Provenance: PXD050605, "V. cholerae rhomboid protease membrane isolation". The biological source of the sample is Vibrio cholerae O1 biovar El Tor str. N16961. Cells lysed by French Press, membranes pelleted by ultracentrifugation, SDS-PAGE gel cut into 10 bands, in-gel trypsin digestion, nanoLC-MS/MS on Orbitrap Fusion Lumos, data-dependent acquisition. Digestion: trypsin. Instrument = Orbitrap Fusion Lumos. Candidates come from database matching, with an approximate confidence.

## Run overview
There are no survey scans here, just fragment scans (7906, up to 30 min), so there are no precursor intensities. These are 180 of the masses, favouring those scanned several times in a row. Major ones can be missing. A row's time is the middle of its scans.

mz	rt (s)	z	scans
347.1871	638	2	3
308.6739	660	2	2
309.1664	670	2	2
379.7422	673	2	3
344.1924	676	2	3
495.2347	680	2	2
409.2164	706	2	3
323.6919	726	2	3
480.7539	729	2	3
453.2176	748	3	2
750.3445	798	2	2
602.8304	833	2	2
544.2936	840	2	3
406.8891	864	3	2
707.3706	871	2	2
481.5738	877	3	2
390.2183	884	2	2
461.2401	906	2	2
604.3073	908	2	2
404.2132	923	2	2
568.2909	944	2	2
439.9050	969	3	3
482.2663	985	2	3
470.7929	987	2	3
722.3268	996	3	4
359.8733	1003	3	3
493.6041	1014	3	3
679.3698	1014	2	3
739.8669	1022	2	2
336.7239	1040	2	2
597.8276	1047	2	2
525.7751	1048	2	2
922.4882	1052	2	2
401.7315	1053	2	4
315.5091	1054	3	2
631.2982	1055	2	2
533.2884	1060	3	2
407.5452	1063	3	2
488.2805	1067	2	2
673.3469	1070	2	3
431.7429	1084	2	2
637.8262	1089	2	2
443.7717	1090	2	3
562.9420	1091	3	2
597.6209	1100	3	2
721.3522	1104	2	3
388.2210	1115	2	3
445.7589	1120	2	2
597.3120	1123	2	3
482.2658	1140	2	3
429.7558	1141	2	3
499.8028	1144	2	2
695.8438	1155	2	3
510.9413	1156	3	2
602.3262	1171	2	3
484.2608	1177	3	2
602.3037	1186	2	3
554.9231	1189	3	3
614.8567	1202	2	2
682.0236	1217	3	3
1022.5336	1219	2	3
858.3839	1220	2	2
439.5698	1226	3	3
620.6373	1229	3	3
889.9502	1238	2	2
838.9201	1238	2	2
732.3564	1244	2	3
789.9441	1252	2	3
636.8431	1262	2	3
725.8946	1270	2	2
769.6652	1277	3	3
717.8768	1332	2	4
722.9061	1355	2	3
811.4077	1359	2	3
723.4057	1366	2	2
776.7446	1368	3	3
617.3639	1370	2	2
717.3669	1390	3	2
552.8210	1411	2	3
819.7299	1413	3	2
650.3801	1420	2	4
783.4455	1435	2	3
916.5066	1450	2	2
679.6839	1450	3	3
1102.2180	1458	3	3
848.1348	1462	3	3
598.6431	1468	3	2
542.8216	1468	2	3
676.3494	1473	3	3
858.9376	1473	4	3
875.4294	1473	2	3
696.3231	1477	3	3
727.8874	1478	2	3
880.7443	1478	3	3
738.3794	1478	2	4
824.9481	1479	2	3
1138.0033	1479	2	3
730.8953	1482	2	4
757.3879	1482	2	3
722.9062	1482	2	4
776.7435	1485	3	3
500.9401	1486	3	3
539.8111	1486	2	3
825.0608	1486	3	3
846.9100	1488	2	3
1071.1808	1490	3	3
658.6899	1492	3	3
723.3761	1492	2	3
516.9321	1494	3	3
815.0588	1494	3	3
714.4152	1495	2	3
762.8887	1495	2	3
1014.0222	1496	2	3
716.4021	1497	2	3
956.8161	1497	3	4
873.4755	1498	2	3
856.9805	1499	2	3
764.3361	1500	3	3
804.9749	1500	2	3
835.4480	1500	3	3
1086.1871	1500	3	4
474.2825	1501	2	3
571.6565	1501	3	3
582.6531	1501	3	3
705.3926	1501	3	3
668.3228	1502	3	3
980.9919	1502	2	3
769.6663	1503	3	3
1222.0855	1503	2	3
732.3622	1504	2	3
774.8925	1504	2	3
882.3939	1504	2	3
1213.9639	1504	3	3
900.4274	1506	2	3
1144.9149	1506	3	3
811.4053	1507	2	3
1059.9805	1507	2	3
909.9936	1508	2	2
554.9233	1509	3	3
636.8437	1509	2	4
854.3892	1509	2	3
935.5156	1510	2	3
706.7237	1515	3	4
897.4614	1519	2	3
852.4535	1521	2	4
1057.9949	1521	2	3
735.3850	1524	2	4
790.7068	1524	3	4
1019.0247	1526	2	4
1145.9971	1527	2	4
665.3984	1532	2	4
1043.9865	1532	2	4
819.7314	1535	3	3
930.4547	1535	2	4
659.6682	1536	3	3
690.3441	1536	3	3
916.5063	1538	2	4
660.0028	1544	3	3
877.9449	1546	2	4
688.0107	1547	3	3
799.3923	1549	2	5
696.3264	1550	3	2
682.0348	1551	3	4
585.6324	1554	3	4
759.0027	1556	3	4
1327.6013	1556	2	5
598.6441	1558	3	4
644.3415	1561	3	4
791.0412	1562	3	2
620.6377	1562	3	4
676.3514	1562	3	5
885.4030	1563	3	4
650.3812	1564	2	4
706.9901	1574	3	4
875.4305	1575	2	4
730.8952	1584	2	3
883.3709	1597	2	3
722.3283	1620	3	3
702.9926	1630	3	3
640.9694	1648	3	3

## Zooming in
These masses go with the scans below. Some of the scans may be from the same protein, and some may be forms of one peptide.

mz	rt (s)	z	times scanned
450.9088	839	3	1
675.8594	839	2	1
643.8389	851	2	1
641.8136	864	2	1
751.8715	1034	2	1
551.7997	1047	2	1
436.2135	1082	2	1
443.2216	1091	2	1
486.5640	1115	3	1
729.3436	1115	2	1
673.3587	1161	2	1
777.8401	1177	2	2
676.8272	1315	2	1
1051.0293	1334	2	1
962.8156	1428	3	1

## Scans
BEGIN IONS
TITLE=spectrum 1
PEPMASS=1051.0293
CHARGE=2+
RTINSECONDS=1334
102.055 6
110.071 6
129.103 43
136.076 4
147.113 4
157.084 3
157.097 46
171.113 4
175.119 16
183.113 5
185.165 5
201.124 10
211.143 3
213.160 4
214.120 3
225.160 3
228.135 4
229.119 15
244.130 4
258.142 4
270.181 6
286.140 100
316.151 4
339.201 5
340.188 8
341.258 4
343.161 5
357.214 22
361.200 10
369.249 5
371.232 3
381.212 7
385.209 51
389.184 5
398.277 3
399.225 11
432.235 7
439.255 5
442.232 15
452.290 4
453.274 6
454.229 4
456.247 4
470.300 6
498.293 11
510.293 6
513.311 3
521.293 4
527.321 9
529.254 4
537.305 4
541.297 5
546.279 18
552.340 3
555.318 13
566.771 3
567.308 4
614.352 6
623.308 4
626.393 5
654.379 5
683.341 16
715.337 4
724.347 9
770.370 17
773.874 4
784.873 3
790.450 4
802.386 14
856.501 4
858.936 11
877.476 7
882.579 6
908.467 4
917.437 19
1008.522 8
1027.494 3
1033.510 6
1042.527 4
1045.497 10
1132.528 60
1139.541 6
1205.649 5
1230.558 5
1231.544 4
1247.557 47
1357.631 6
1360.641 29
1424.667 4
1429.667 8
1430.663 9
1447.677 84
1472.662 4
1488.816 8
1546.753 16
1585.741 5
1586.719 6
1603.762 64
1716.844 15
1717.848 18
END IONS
Interpreted peaks: {"y1": 175.119, "y2": 361.200, "y3": 432.235, "y4": 546.279, "y5": 683.341, "y6": 770.370, "y7": 917.437, "y8": 1045.497, "y9": 1132.528, "y9 2+": 566.771, "y10": 1247.557, "y11": 1360.641, "y12": 1447.677, "y12 2+": 724.347, "y13": 1546.753, "y13 2+": 773.874, "y14": 1603.762, "y14 2+": 802.386, "y15": 1716.844, "y15 2+": 858.936, "y16 2+": 908.467, "b2": 157.097, "b3": 286.140, "b4": 385.209, "b5": 498.293, "b6": 555.318, "b7": 654.379, "y4-NH3": 529.254, "y8-H2O": 1027.494, "y12-H2O": 1429.667, "y12-NH3": 1430.663, "y12-H2O 2+": 715.337, "y14-H2O": 1585.741, "b6-H2O": 537.305, "a2": 129.103, "a3": 258.142, "a4": 357.214, "a5": 470.300, "a6": 527.321, "a7": 626.393, "precursor-NH3 2+": 1042.527, "int. IG": 171.113, "int. SI-H2O": 183.113, "int. VI-CO": 185.165, "int. SI": 201.124, "int. VI": 213.160, "int. VE": 229.119, "int. GVS": 244.130, "int. VIG": 270.181, "int. SID": 316.151, "int. VIGV": 369.249, "int. EVIG": 399.225, "immonium E": 102.055, "immonium H": 110.071, "y15 iso1": 1717.848}
ID: GVEVIGVSIDSQFSHNAWR [99%]

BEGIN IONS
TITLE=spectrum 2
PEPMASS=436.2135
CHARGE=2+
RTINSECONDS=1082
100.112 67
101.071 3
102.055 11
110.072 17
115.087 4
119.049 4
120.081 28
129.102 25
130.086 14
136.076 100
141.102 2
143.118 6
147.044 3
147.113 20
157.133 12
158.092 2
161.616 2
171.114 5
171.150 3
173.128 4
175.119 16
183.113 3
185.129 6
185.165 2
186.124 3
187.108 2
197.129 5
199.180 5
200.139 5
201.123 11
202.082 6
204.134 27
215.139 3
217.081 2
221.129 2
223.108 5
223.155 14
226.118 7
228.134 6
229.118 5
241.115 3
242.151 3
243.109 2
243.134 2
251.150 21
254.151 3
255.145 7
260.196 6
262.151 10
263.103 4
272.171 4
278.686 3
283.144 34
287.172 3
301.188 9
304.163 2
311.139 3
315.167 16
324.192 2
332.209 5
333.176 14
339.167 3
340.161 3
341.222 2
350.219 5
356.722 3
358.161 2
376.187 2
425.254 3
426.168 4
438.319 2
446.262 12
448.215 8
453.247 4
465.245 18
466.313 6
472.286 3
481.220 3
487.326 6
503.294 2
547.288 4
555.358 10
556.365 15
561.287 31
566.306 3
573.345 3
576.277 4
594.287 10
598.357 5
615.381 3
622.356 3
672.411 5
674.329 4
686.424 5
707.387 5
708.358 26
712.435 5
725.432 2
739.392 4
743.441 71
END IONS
Interpreted peaks: {"y1": 147.113, "y2": 204.134, "y3": 333.176, "y4": 446.262, "y5": 561.287, "y6": 708.358, "b2": 311.139, "b3": 426.168, "y1-H2O": 129.102, "y1-NH3": 130.086, "y2-H2O": 186.124, "y2-NH3": 187.108, "y3-H2O": 315.167, "a2": 283.144, "int. DIE": 358.161, "int. FDI": 376.187, "immonium E": 102.055, "immonium F": 120.081, "immonium Y": 136.076}
ID: YFDIEGK [99%]

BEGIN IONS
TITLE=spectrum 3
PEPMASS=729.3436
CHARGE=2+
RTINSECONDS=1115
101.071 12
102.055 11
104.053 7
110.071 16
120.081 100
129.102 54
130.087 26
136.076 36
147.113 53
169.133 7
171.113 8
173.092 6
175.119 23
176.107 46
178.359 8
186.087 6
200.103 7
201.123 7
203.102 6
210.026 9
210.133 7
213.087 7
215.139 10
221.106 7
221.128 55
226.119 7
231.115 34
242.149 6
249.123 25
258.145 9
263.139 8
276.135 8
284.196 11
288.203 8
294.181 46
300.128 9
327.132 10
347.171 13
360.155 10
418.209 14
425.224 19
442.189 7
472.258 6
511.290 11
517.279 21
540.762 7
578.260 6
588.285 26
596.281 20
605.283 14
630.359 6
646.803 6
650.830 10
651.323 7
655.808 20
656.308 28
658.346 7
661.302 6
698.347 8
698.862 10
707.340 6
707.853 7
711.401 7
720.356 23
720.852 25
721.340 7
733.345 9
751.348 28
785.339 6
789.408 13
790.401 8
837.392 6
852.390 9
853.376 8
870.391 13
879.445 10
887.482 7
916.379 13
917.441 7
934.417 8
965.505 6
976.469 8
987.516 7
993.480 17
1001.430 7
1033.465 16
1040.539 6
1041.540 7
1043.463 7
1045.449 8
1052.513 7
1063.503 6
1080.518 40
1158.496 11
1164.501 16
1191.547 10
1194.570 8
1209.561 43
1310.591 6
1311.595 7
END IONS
Interpreted peaks: {"y1": 147.113, "y2": 294.181, "y3": 425.224, "y4": 588.285, "y5": 751.348, "y6": 879.445, "y7": 993.480, "y8": 1080.518, "y8 2+": 540.762, "y9": 1209.561, "y9 2+": 605.283, "y10 2+": 655.808, "b2": 249.123, "b6": 707.340, "b7": 870.391, "b8": 1033.465, "b9": 1164.501, "y1-H2O": 129.102, "y1-NH3": 130.087, "y7-NH3": 976.469, "y8-NH3": 1063.503, "y9-H2O": 1191.547, "y9-H2O 2+": 596.281, "y10-H2O 2+": 646.803, "b2-H2O": 231.115, "b3-H2O": 360.155, "b7-H2O": 852.390, "b7-NH3": 853.376, "a2": 221.128, "int. YY": 327.132, "immonium E": 102.055, "immonium M": 104.053, "immonium F": 120.081, "immonium Y": 136.076, "y10 2+ iso1": 656.308}
ID: FTESNKYYMFK [99%]

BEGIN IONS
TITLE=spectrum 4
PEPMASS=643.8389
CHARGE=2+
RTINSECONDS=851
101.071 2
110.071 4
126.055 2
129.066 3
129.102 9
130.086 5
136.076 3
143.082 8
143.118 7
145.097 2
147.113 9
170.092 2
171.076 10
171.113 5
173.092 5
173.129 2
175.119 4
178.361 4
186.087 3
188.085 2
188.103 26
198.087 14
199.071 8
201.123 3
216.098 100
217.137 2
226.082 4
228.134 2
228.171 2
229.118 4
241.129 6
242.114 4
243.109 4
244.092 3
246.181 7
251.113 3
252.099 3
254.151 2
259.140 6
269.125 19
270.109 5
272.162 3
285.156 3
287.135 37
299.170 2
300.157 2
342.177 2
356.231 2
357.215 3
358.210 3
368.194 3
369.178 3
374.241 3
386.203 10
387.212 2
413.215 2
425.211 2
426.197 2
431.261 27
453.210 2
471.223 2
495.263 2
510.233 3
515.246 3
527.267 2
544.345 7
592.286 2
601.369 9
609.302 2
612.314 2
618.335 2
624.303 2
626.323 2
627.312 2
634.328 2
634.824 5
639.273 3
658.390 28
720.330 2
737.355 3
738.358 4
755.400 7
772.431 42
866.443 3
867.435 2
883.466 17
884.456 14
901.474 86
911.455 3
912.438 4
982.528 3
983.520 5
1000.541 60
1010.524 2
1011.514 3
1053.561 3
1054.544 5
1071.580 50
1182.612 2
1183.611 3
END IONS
Interpreted peaks: {"y1": 147.113, "y2": 246.181, "y3": 374.241, "y4": 431.261, "y5": 544.345, "y6": 601.369, "y7": 658.390, "y8": 772.431, "y9": 901.474, "y10": 1000.541, "y11": 1071.580, "b2": 216.098, "b3": 287.135, "b4": 386.203, "b5": 515.246, "y1-H2O": 129.102, "y1-NH3": 130.086, "y2-H2O": 228.171, "y3-H2O": 356.231, "y3-NH3": 357.215, "y8-NH3": 755.400, "y9-H2O": 883.466, "y10-H2O": 982.528, "y10-NH3": 983.520, "y11-H2O": 1053.561, "y11-NH3": 1054.544, "b2-H2O": 198.087, "b2-NH3": 199.071, "b3-H2O": 269.125, "b3-NH3": 270.109, "b4-H2O": 368.194, "b4-NH3": 369.178, "a2": 188.103, "a3": 259.140, "a4": 358.210, "int. AV-CO": 143.118, "int. TA-CO": 145.097, "int. AV": 171.113, "int. TA": 173.092, "int. GQ": 186.087, "int. VE-CO": 201.123, "int. EN-H2O": 226.082, "int. QV": 228.134, "int. VE": 229.118, "int. EN": 244.092, "int. TAV-H2O": 254.151, "int. TAV": 272.162, "int. GQV": 285.156, "int. IGQ": 299.170, "int. AVE": 300.157, "int. NGGI": 342.177, "immonium Q": 101.071}
ID: NTAVENGGIGQVK [99%]

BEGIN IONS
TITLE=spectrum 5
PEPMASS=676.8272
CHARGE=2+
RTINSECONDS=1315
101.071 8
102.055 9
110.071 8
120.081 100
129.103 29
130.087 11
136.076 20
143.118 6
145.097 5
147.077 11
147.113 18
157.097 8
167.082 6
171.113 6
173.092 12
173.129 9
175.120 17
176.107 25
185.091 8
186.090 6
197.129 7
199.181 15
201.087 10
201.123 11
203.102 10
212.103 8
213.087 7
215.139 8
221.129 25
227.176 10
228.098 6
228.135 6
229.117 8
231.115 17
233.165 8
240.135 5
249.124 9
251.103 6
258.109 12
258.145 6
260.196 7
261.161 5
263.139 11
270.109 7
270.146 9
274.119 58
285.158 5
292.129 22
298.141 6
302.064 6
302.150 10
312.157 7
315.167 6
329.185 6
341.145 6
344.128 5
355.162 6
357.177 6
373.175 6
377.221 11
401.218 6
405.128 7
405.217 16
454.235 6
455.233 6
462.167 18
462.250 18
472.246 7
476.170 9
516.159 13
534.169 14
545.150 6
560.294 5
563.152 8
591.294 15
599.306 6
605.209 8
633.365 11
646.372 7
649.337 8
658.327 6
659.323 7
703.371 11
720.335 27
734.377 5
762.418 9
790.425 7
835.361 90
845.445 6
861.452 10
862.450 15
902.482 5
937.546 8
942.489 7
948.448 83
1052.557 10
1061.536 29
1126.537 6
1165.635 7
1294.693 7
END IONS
Interpreted peaks: {"y1": 175.120, "y4": 462.250, "y5": 591.294, "y6": 720.335, "y7": 835.361, "y9": 1061.536, "b3": 292.129, "b4": 405.217, "b9": 948.448, "b3-H2O": 274.119, "a4": 377.221, "immonium E": 102.055, "immonium F": 120.081}
ID: GSFLIDEEGMVR [99%]

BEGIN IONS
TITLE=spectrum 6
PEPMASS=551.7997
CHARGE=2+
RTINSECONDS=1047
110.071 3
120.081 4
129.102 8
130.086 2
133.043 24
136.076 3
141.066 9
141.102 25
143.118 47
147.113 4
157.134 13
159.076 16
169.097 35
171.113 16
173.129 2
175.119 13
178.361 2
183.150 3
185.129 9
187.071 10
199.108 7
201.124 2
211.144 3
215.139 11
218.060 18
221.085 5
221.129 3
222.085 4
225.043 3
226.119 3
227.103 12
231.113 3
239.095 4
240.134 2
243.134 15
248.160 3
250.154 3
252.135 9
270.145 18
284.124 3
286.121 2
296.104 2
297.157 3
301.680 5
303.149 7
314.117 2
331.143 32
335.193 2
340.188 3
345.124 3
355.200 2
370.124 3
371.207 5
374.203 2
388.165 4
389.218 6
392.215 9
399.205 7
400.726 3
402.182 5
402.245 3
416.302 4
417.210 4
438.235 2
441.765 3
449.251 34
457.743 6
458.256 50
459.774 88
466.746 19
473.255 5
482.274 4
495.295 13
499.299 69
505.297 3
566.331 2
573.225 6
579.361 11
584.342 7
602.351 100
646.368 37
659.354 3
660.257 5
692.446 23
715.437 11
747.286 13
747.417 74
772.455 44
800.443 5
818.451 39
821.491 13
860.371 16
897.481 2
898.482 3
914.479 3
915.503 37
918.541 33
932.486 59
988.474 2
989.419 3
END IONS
Interpreted peaks: {"y1": 147.113, "y2": 248.160, "y3": 335.193, "y4": 392.215, "y5": 505.297, "y6": 602.351, "y6 2+": 301.680, "y7": 715.437, "y8": 772.455, "y9": 932.486, "y9 2+": 466.746, "b2": 171.113, "b3": 331.143, "b4": 388.165, "y1-H2O": 129.102, "y1-NH3": 130.086, "y4-H2O": 374.203, "y6-H2O": 584.342, "y9-H2O": 914.479, "y9-H2O 2+": 457.743, "a2": 143.118, "a3": 303.149, "int. PLGS": 355.200, "immonium C(cam)": 133.043}
ID: AVC(+57.02)GLPLGSTK [99%]
Further peaks fit a co-eluting peptide: GEPATFPLNR/2 at m/z 551.29, with y1 175.119, b2 187.071, b3 284.124, y3 402.245, y4 499.299, y5 646.368, y6 747.417, y7 818.451, y8 915.503

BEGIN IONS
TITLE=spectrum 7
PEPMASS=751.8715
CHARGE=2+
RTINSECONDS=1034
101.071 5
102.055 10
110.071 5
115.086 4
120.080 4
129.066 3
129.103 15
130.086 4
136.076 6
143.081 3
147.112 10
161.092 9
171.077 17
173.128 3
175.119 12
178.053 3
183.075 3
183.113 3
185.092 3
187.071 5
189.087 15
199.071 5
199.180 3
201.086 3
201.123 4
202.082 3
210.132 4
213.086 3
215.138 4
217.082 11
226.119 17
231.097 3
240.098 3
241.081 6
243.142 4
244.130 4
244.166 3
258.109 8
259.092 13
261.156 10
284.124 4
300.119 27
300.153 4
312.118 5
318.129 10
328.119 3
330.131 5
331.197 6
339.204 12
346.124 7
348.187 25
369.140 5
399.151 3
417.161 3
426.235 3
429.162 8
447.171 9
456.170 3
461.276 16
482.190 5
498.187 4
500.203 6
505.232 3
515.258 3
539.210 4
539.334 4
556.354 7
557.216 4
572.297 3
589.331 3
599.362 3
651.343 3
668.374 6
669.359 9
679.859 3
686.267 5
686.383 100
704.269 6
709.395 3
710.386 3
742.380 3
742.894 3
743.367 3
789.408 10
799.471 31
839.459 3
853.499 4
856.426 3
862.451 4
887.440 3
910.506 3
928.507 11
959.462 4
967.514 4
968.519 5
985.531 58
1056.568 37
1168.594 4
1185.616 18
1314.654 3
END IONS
Interpreted peaks: {"y1": 147.112, "y2": 261.156, "y3": 348.187, "y4": 461.276, "y5": 589.331, "y6": 686.383, "y7": 799.471, "y8": 928.507, "y9": 985.531, "y10": 1056.568, "y11": 1185.616, "y12": 1314.654, "b2": 189.087, "b3": 318.129, "b4": 447.171, "b7": 704.269, "y1-H2O": 129.103, "y1-NH3": 130.086, "y2-NH3": 244.130, "y5-NH3": 572.297, "y6-H2O": 668.374, "y6-NH3": 669.359, "y8-H2O": 910.506, "y9-H2O": 967.514, "y11-NH3": 1168.594, "b2-H2O": 171.077, "b3-H2O": 300.119, "b4-H2O": 429.162, "b5-H2O": 500.203, "b6-H2O": 557.216, "b7-H2O": 686.267, "a2": 161.092, "int. AG": 129.066, "int. LS-CO": 173.128, "int. EA-H2O": 183.075, "int. LS-H2O": 183.113, "int. GE": 187.071, "int. SE-H2O": 199.071, "int. EA": 201.086, "int. LS": 201.123, "int. SN": 202.082, "int. SE": 217.082, "int. PQ": 226.119, "int. EE-CO": 231.097, "int. EAG-H2O": 240.098, "int. EE-H2O": 241.081, "int. EAG": 258.109, "int. EE": 259.092, "int. GEL": 300.153, "int. EEA-H2O": 312.118, "int. EEA": 330.131, "int. LPQ": 339.204, "int. SEE": 346.124, "int. SEEA": 417.161, "int. PQLS": 426.235, "immonium Q": 101.071, "immonium E": 102.055}
ID: TSEEAGELPQLSNK [99%]

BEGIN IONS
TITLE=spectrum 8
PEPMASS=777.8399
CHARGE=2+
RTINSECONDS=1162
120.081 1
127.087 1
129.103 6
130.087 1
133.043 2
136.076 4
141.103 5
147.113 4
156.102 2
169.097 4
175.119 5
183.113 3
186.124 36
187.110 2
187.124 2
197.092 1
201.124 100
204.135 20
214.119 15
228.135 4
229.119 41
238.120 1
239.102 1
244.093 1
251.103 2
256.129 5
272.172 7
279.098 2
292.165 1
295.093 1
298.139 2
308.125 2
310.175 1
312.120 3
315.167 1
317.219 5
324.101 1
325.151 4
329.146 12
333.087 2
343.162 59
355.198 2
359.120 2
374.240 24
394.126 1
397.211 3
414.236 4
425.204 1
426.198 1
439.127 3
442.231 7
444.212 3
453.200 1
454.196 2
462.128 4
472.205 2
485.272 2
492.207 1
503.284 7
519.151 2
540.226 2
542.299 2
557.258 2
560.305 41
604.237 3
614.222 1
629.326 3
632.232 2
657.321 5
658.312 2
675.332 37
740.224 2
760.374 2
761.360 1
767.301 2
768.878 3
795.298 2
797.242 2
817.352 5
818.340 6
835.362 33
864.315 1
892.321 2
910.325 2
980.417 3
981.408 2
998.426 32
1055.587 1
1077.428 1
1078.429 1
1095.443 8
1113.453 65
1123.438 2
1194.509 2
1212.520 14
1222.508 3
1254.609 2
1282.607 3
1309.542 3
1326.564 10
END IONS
Interpreted peaks: {"y1": 147.113, "y2": 204.135, "y3": 317.219, "y4": 374.240, "y5": 503.284, "y6": 560.305, "y7": 675.332, "y8": 835.362, "y9": 998.426, "y10": 1113.453, "y11": 1212.520, "y12": 1326.564, "b2": 229.119, "b3": 343.162, "b4": 442.231, "b5": 557.258, "y1-H2O": 129.103, "y1-NH3": 130.087, "y2-H2O": 186.124, "y2-NH3": 187.110, "y5-H2O": 485.272, "y6-H2O": 542.299, "y7-H2O": 657.321, "y8-H2O": 817.352, "y8-NH3": 818.340, "y9-H2O": 980.417, "y9-NH3": 981.408, "y10-H2O": 1095.443, "y11-H2O": 1194.509, "y12-NH3": 1309.542, "b3-H2O": 325.151, "b4-NH3": 425.204, "b5-NH3": 540.226, "a2": 201.124, "a3": 315.167, "a4": 414.236, "int. NV": 214.119, "int. IN": 228.135, "int. GEG": 244.093, "int. DY-CO": 251.103, "int. DY": 279.098, "int. YC(+57.02)": 324.101, "int. NVD": 329.146, "int. C(+57.02)DG": 333.087, "int. DGEG": 359.120, "int. DYC(+57.02)": 439.127, "int. C(+57.02)DGE": 462.128, "int. NVDY": 492.207, "immonium C(cam)": 133.043, "immonium Y": 136.076}
ID: DINVDYC(+57.02)DGEGLGK [99%]

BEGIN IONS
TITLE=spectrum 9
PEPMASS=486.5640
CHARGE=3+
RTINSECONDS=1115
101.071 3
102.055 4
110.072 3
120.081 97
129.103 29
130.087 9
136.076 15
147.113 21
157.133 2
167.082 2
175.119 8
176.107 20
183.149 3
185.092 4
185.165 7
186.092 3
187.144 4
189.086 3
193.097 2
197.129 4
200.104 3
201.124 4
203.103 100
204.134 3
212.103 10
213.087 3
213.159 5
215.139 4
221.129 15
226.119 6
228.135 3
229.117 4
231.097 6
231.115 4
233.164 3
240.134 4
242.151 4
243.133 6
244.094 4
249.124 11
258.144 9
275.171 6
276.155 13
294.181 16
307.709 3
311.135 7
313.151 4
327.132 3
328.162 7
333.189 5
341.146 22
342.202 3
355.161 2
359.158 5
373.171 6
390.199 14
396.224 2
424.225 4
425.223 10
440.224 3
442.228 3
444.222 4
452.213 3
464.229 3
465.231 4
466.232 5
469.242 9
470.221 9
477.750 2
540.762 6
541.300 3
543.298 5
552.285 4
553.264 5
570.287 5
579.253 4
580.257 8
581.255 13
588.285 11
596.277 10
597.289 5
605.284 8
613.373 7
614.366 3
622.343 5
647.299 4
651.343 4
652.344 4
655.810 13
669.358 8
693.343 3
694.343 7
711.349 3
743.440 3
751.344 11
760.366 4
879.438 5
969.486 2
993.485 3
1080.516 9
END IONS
The same neutral mass as scan 3, at another charge and at about the same time. Shared peaks include scan 3's y4, y5, y6, y7, y8, y8 2+, y9 2+ and y10 2+.
Interpreted peaks: {"y1": 147.113, "y2": 294.181, "y3": 425.223, "y4": 588.285, "y5": 751.344, "y6": 879.438, "y6 2+": 440.224, "y7": 993.485, "y8": 1080.516, "y8 2+": 540.762, "y9 2+": 605.284, "y10 2+": 655.810, "b2": 249.124, "y1-H2O": 129.103, "y1-NH3": 130.087, "y9-H2O 2+": 596.277, "y10-NH3 2+": 647.299, "b2-H2O": 231.115, "a2": 221.129, "immonium E": 102.055, "immonium F": 120.081, "immonium Y": 136.076}
ID: FTESNKYYMFK [99%]

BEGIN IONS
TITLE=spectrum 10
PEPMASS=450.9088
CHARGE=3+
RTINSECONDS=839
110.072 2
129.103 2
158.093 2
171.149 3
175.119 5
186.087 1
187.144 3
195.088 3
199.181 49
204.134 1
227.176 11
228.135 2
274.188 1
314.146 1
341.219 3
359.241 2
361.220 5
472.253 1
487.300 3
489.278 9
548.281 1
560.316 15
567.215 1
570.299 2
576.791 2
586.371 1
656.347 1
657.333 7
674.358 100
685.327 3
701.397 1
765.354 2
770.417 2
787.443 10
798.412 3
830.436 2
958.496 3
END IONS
Interpreted peaks: {"y1": 175.119, "y3": 359.241, "y4": 487.300, "y5": 586.371, "y6": 701.397, "y7": 830.436, "y8": 958.496, "y9 2+": 548.281, "y10 2+": 576.791, "b7": 765.354, "y1-NH3": 158.093, "a2": 171.149, "immonium H": 110.072}
ID: VVGHQEDVQALR [90%]

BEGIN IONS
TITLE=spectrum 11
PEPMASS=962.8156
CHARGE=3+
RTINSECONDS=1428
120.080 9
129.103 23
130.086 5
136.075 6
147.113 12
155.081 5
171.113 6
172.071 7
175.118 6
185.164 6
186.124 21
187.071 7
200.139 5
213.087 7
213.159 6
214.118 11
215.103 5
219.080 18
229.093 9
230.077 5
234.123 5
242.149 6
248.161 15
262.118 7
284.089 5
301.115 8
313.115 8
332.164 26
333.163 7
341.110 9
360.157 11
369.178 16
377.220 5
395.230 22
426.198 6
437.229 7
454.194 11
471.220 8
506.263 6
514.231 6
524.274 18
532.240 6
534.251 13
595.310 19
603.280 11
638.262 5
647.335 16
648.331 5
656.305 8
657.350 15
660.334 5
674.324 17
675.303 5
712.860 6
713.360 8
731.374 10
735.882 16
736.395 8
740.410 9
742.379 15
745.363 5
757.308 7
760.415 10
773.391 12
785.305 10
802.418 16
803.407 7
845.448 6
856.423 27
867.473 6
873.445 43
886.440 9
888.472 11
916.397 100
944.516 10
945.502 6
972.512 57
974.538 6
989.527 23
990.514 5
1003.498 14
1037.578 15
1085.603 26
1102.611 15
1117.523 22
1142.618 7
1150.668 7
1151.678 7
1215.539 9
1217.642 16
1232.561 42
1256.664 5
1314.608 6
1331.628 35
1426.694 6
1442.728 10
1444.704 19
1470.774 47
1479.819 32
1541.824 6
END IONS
Interpreted peaks: {"y1": 147.113, "y2": 248.161, "y3": 395.230, "y4": 524.274, "y5": 595.310, "y6": 742.379, "y7": 856.423, "y8": 1003.498, "y9": 1117.523, "y10": 1232.561, "y11": 1331.628, "y12": 1444.704, "b2": 200.139, "b6": 660.334, "b7": 731.374, "b8": 802.418, "b9": 873.445, "b9 2+": 437.229, "b10": 972.512, "b11": 1085.603, "b12": 1142.618, "b13": 1256.664, "b14 2+": 657.350, "b15": 1442.728, "y1-H2O": 129.103, "y1-NH3": 130.086, "y3-H2O": 377.220, "y4-H2O": 506.263, "y10-NH3": 1215.539, "y11-NH3": 1314.608, "y12-H2O": 1426.694, "b7-H2O": 713.360, "b15-H2O 2+": 712.860, "a9": 845.448, "a10": 944.516, "int. AV": 171.113, "int. GN": 172.071, "int. VL-CO": 185.164, "int. GE": 187.071, "int. PD": 213.087, "int. VL": 213.159, "int. AAA": 214.118, "int. VD": 215.103, "int. GNG": 229.093, "int. DN": 230.077, "int. NF-CO": 234.123, "int. AAV": 242.149, "int. NF": 262.118, "int. NGE": 301.115, "int. PDF": 360.157, "int. PDFTA": 532.240, "int. PDFTAA": 603.280, "immonium F": 120.080}
ID: KAPDFTAAAVLGNGEIVDNFNFAEFTK [99%]

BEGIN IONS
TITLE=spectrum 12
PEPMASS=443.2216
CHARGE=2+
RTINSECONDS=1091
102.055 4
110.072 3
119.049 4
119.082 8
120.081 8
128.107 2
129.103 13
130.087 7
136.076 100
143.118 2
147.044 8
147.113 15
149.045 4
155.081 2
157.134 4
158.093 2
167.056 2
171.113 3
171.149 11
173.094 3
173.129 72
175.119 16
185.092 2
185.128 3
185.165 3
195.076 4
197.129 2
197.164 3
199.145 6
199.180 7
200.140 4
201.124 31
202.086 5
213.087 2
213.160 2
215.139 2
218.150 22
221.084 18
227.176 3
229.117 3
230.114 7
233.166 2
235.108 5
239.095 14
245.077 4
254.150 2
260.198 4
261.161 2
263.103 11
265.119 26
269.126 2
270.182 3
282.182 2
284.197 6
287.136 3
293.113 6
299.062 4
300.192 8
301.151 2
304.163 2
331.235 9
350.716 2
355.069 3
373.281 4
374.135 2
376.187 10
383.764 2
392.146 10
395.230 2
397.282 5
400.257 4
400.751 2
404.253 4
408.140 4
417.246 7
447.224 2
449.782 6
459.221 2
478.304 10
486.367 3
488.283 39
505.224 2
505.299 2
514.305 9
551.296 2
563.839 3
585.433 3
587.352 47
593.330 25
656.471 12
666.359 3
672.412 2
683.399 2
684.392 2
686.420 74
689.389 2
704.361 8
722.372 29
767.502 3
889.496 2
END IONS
Interpreted peaks: {"y1": 147.113, "y2": 218.150, "y3": 331.235, "y4": 478.304, "y5": 593.330, "y6": 722.372, "b2": 293.113, "b3": 408.140, "y1-H2O": 129.103, "y1-NH3": 130.087, "y2-H2O": 200.140, "y2-NH3": 201.124, "y6-H2O": 704.361, "a2": 265.119, "int. EDF-H2O": 374.135, "int. DFL": 376.187, "int. EDF": 392.146, "int. DFLA": 447.224, "immonium E": 102.055, "immonium F": 120.081, "immonium Y": 136.076}
ID: YEDFLAK [99%]
Further peaks fit a co-eluting peptide: TQAVILLK/2 at m/z 443.29, with b2 230.114, y2 260.198, b3 301.151, y3 373.281, y4 486.367, y5 585.433, y6 656.471

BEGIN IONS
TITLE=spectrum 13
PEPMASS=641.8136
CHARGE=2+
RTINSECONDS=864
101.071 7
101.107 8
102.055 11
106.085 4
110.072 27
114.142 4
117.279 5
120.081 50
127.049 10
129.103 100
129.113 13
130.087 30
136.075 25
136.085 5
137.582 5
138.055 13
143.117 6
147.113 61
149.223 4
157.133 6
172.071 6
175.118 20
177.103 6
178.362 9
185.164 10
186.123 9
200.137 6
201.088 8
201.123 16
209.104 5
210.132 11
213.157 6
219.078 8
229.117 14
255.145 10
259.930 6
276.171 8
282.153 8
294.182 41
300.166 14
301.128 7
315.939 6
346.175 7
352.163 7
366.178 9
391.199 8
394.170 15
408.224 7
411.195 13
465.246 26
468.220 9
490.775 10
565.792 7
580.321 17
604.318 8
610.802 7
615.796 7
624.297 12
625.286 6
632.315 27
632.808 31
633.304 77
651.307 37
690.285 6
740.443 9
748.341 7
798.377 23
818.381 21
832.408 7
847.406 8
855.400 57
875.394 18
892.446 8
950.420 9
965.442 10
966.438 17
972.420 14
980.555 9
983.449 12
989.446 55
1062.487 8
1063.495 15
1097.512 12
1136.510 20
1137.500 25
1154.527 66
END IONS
Interpreted peaks: {"y1": 147.113, "y2": 294.182, "y3": 408.224, "y4": 465.246, "y6": 651.307, "y7": 798.377, "y8": 855.400, "y9": 983.449, "y10": 1097.512, "y11": 1154.527, "b2": 186.123, "b3": 300.166, "b6": 632.315, "b8": 818.381, "b9": 875.394, "b10": 989.446, "b11": 1136.510, "y1-H2O": 129.103, "y1-NH3": 130.087, "y2-H2O": 276.171, "y3-NH3": 391.199, "y9-H2O": 965.442, "y9-NH3": 966.438, "y11-NH3": 1137.500, "b3-H2O": 282.153, "b4-NH3": 411.195, "b5-NH3": 468.220, "b10-NH3": 972.420, "a1": 101.107, "a6": 604.318, "a9": 847.406, "precursor-H2O 2+": 632.808, "precursor-NH3 2+": 633.304, "int. GN": 172.071, "immonium Q": 101.071, "immonium E": 102.055, "immonium F": 120.081}
ID: KGNQGFGEGNFK [99%]

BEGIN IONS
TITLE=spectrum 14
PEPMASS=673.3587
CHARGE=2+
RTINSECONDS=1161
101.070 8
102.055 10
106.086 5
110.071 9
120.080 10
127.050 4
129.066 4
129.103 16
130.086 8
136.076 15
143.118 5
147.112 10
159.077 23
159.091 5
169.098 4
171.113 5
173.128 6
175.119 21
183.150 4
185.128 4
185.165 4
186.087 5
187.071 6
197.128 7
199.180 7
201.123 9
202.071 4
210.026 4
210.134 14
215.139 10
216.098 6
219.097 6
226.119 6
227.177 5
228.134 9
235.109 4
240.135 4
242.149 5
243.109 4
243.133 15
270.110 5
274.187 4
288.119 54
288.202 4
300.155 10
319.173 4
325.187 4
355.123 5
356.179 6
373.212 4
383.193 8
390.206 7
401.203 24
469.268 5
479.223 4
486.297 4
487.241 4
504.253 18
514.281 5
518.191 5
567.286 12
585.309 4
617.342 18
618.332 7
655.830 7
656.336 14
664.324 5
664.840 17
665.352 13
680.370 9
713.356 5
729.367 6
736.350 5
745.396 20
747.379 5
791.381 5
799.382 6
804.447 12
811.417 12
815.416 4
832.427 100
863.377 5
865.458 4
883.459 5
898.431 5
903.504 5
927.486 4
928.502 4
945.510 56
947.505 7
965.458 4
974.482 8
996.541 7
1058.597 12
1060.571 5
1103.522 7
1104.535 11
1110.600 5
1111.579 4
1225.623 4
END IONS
Interpreted peaks: {"y1": 175.119, "y3": 319.173, "y4": 390.206, "y5": 504.253, "y6": 617.342, "y7": 745.396, "y8": 832.427, "y9": 945.510, "y10": 1058.597, "b2": 159.077, "b3": 288.119, "b4": 401.203, "b3-H2O": 270.110, "b4-H2O": 383.193, "precursor-NH3 2+": 664.840, "int. AG": 129.066, "int. LS-CO": 173.128, "int. NA": 186.087, "int. GE": 187.071, "int. LL-CO": 199.180, "int. LS": 201.123, "int. EL-CO": 215.139, "int. SQ": 216.098, "int. LL": 227.177, "int. IN": 228.134, "int. QI": 242.149, "int. NAG": 243.109, "int. EL": 243.133, "int. GEL": 300.155, "immonium Q": 101.070, "immonium E": 102.055}
ID: TGELLSQINAGSR [99%]

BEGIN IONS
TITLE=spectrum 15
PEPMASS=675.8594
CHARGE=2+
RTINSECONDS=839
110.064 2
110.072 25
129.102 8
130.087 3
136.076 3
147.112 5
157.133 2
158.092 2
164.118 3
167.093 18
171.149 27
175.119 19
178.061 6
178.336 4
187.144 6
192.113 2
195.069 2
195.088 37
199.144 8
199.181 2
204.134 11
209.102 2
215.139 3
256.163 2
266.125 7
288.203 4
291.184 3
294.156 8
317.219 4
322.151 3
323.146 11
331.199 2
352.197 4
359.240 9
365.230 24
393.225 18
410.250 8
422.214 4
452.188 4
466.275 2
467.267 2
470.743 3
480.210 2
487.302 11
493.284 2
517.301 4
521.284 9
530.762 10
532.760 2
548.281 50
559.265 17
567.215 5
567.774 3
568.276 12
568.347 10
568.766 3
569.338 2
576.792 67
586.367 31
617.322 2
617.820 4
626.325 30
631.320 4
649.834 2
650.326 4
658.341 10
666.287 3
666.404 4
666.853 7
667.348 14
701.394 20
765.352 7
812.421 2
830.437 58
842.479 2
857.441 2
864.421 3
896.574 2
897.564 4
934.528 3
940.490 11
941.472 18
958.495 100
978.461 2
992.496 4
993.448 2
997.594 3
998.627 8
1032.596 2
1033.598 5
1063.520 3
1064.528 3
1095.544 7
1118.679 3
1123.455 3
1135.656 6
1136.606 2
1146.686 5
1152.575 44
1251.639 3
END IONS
Same neutral mass as scan 10, in a different charge state and at about the same time. The peaks in common include that scan's y3, y4, y5, y6, y7, y8, y9 2+ and y10 2+.
Interpreted peaks: {"y1": 175.119, "y2": 288.203, "y3": 359.240, "y4": 487.302, "y5": 586.367, "y6": 701.394, "y7": 830.437, "y8": 958.495, "y9 2+": 548.281, "y10": 1152.575, "y10 2+": 576.792, "y11": 1251.639, "y11 2+": 626.325, "b2": 199.144, "b3": 256.163, "b4": 393.225, "b5": 521.284, "b6": 650.326, "b7": 765.352, "b8": 864.421, "b10": 1063.520, "y1-NH3": 158.092, "y5-NH3": 569.338, "y7-H2O": 812.421, "y8-H2O": 940.490, "y8-NH3": 941.472, "y8-H2O 2+": 470.743, "y10-NH3 2+": 568.276, "y11-H2O 2+": 617.322, "a2": 171.149, "a4": 365.230, "a5": 493.284, "precursor-H2O 2+": 666.853, "precursor-NH3 2+": 667.348, "int. GH-CO": 167.093, "int. GH": 195.088, "int. HQ": 266.125, "int. VGH": 294.156, "int. GHQ": 323.146, "int. VGHQ": 422.214, "int. GHQE": 452.188, "immonium H": 110.072, "y11-H2O 2+ iso1": 617.820, "b10 iso1": 1064.528}
ID: VVGHQEDVQALR [99%]

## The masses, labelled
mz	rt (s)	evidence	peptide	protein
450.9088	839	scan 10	VVGHQEDVQALR	4-hydroxyphenylpyruvate dioxygenase (H9L4S8)
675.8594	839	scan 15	VVGHQEDVQALR	4-hydroxyphenylpyruvate dioxygenase (H9L4S8)
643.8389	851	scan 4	NTAVENGGIGQVK	Thioredoxin peroxidase (Q9KTZ9)
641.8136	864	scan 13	KGNQGFGEGNFK	4-hydroxyphenylpyruvate dioxygenase (H9L4S8)
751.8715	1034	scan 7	TSEEAGELPQLSNK	Methyl-accepting chemotaxis protein (Q9KKR7)
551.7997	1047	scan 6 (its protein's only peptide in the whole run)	AVC(+57.02)GLPLGSTK	purK (rests on one peptide)
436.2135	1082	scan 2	YFDIEGK	4-hydroxyphenylpyruvate dioxygenase (H9L4S8)
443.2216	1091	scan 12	YEDFLAK	Thioredoxin peroxidase (Q9KTZ9)
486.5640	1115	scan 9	FTESNKYYMFK	Lipoprotein (Q9KTG0)
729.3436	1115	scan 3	FTESNKYYMFK	Lipoprotein (Q9KTG0)
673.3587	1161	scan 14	TGELLSQINAGSR	Methyl-accepting chemotaxis protein (Q9KKR7)
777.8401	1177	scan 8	DINVDYC(+57.02)DGEGLGK	Lipoprotein (Q9KTG0)
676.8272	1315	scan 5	GSFLIDEEGMVR	Thioredoxin peroxidase (Q9KTZ9)
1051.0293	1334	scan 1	GVEVIGVSIDSQFSHNAWR	Thioredoxin peroxidase (Q9KTZ9)
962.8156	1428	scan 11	KAPDFTAAAVLGNGEIVDNFNFAEFTK	Thioredoxin peroxidase (Q9KTZ9)

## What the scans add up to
- Scans 1, 4, 5, 11 and 12: 5 peptides of Thioredoxin peroxidase (VC_0731, Q9KTZ9). These scans cover residues 13-39, 67-105 and 133-144 of its 207 residues.
- Scans 2, 10, 13 and 15: 3 peptides of 4-hydroxyphenylpyruvate dioxygenase (VC_1344, H9L4S8). These scans cover residues 205-211, 292-303 and 339-350 of its 369 residues.
- Scans 3, 8 and 9: 2 peptides of Lipoprotein (VC_0942, Q9KTG0). These scans cover residues 82-106 of its 117 residues.
- Scans 7 and 14: 2 peptides of Methyl-accepting chemotaxis protein (VC_A1034, Q9KKR7). These scans cover residues 78-91 and 384-396 of its 666 residues.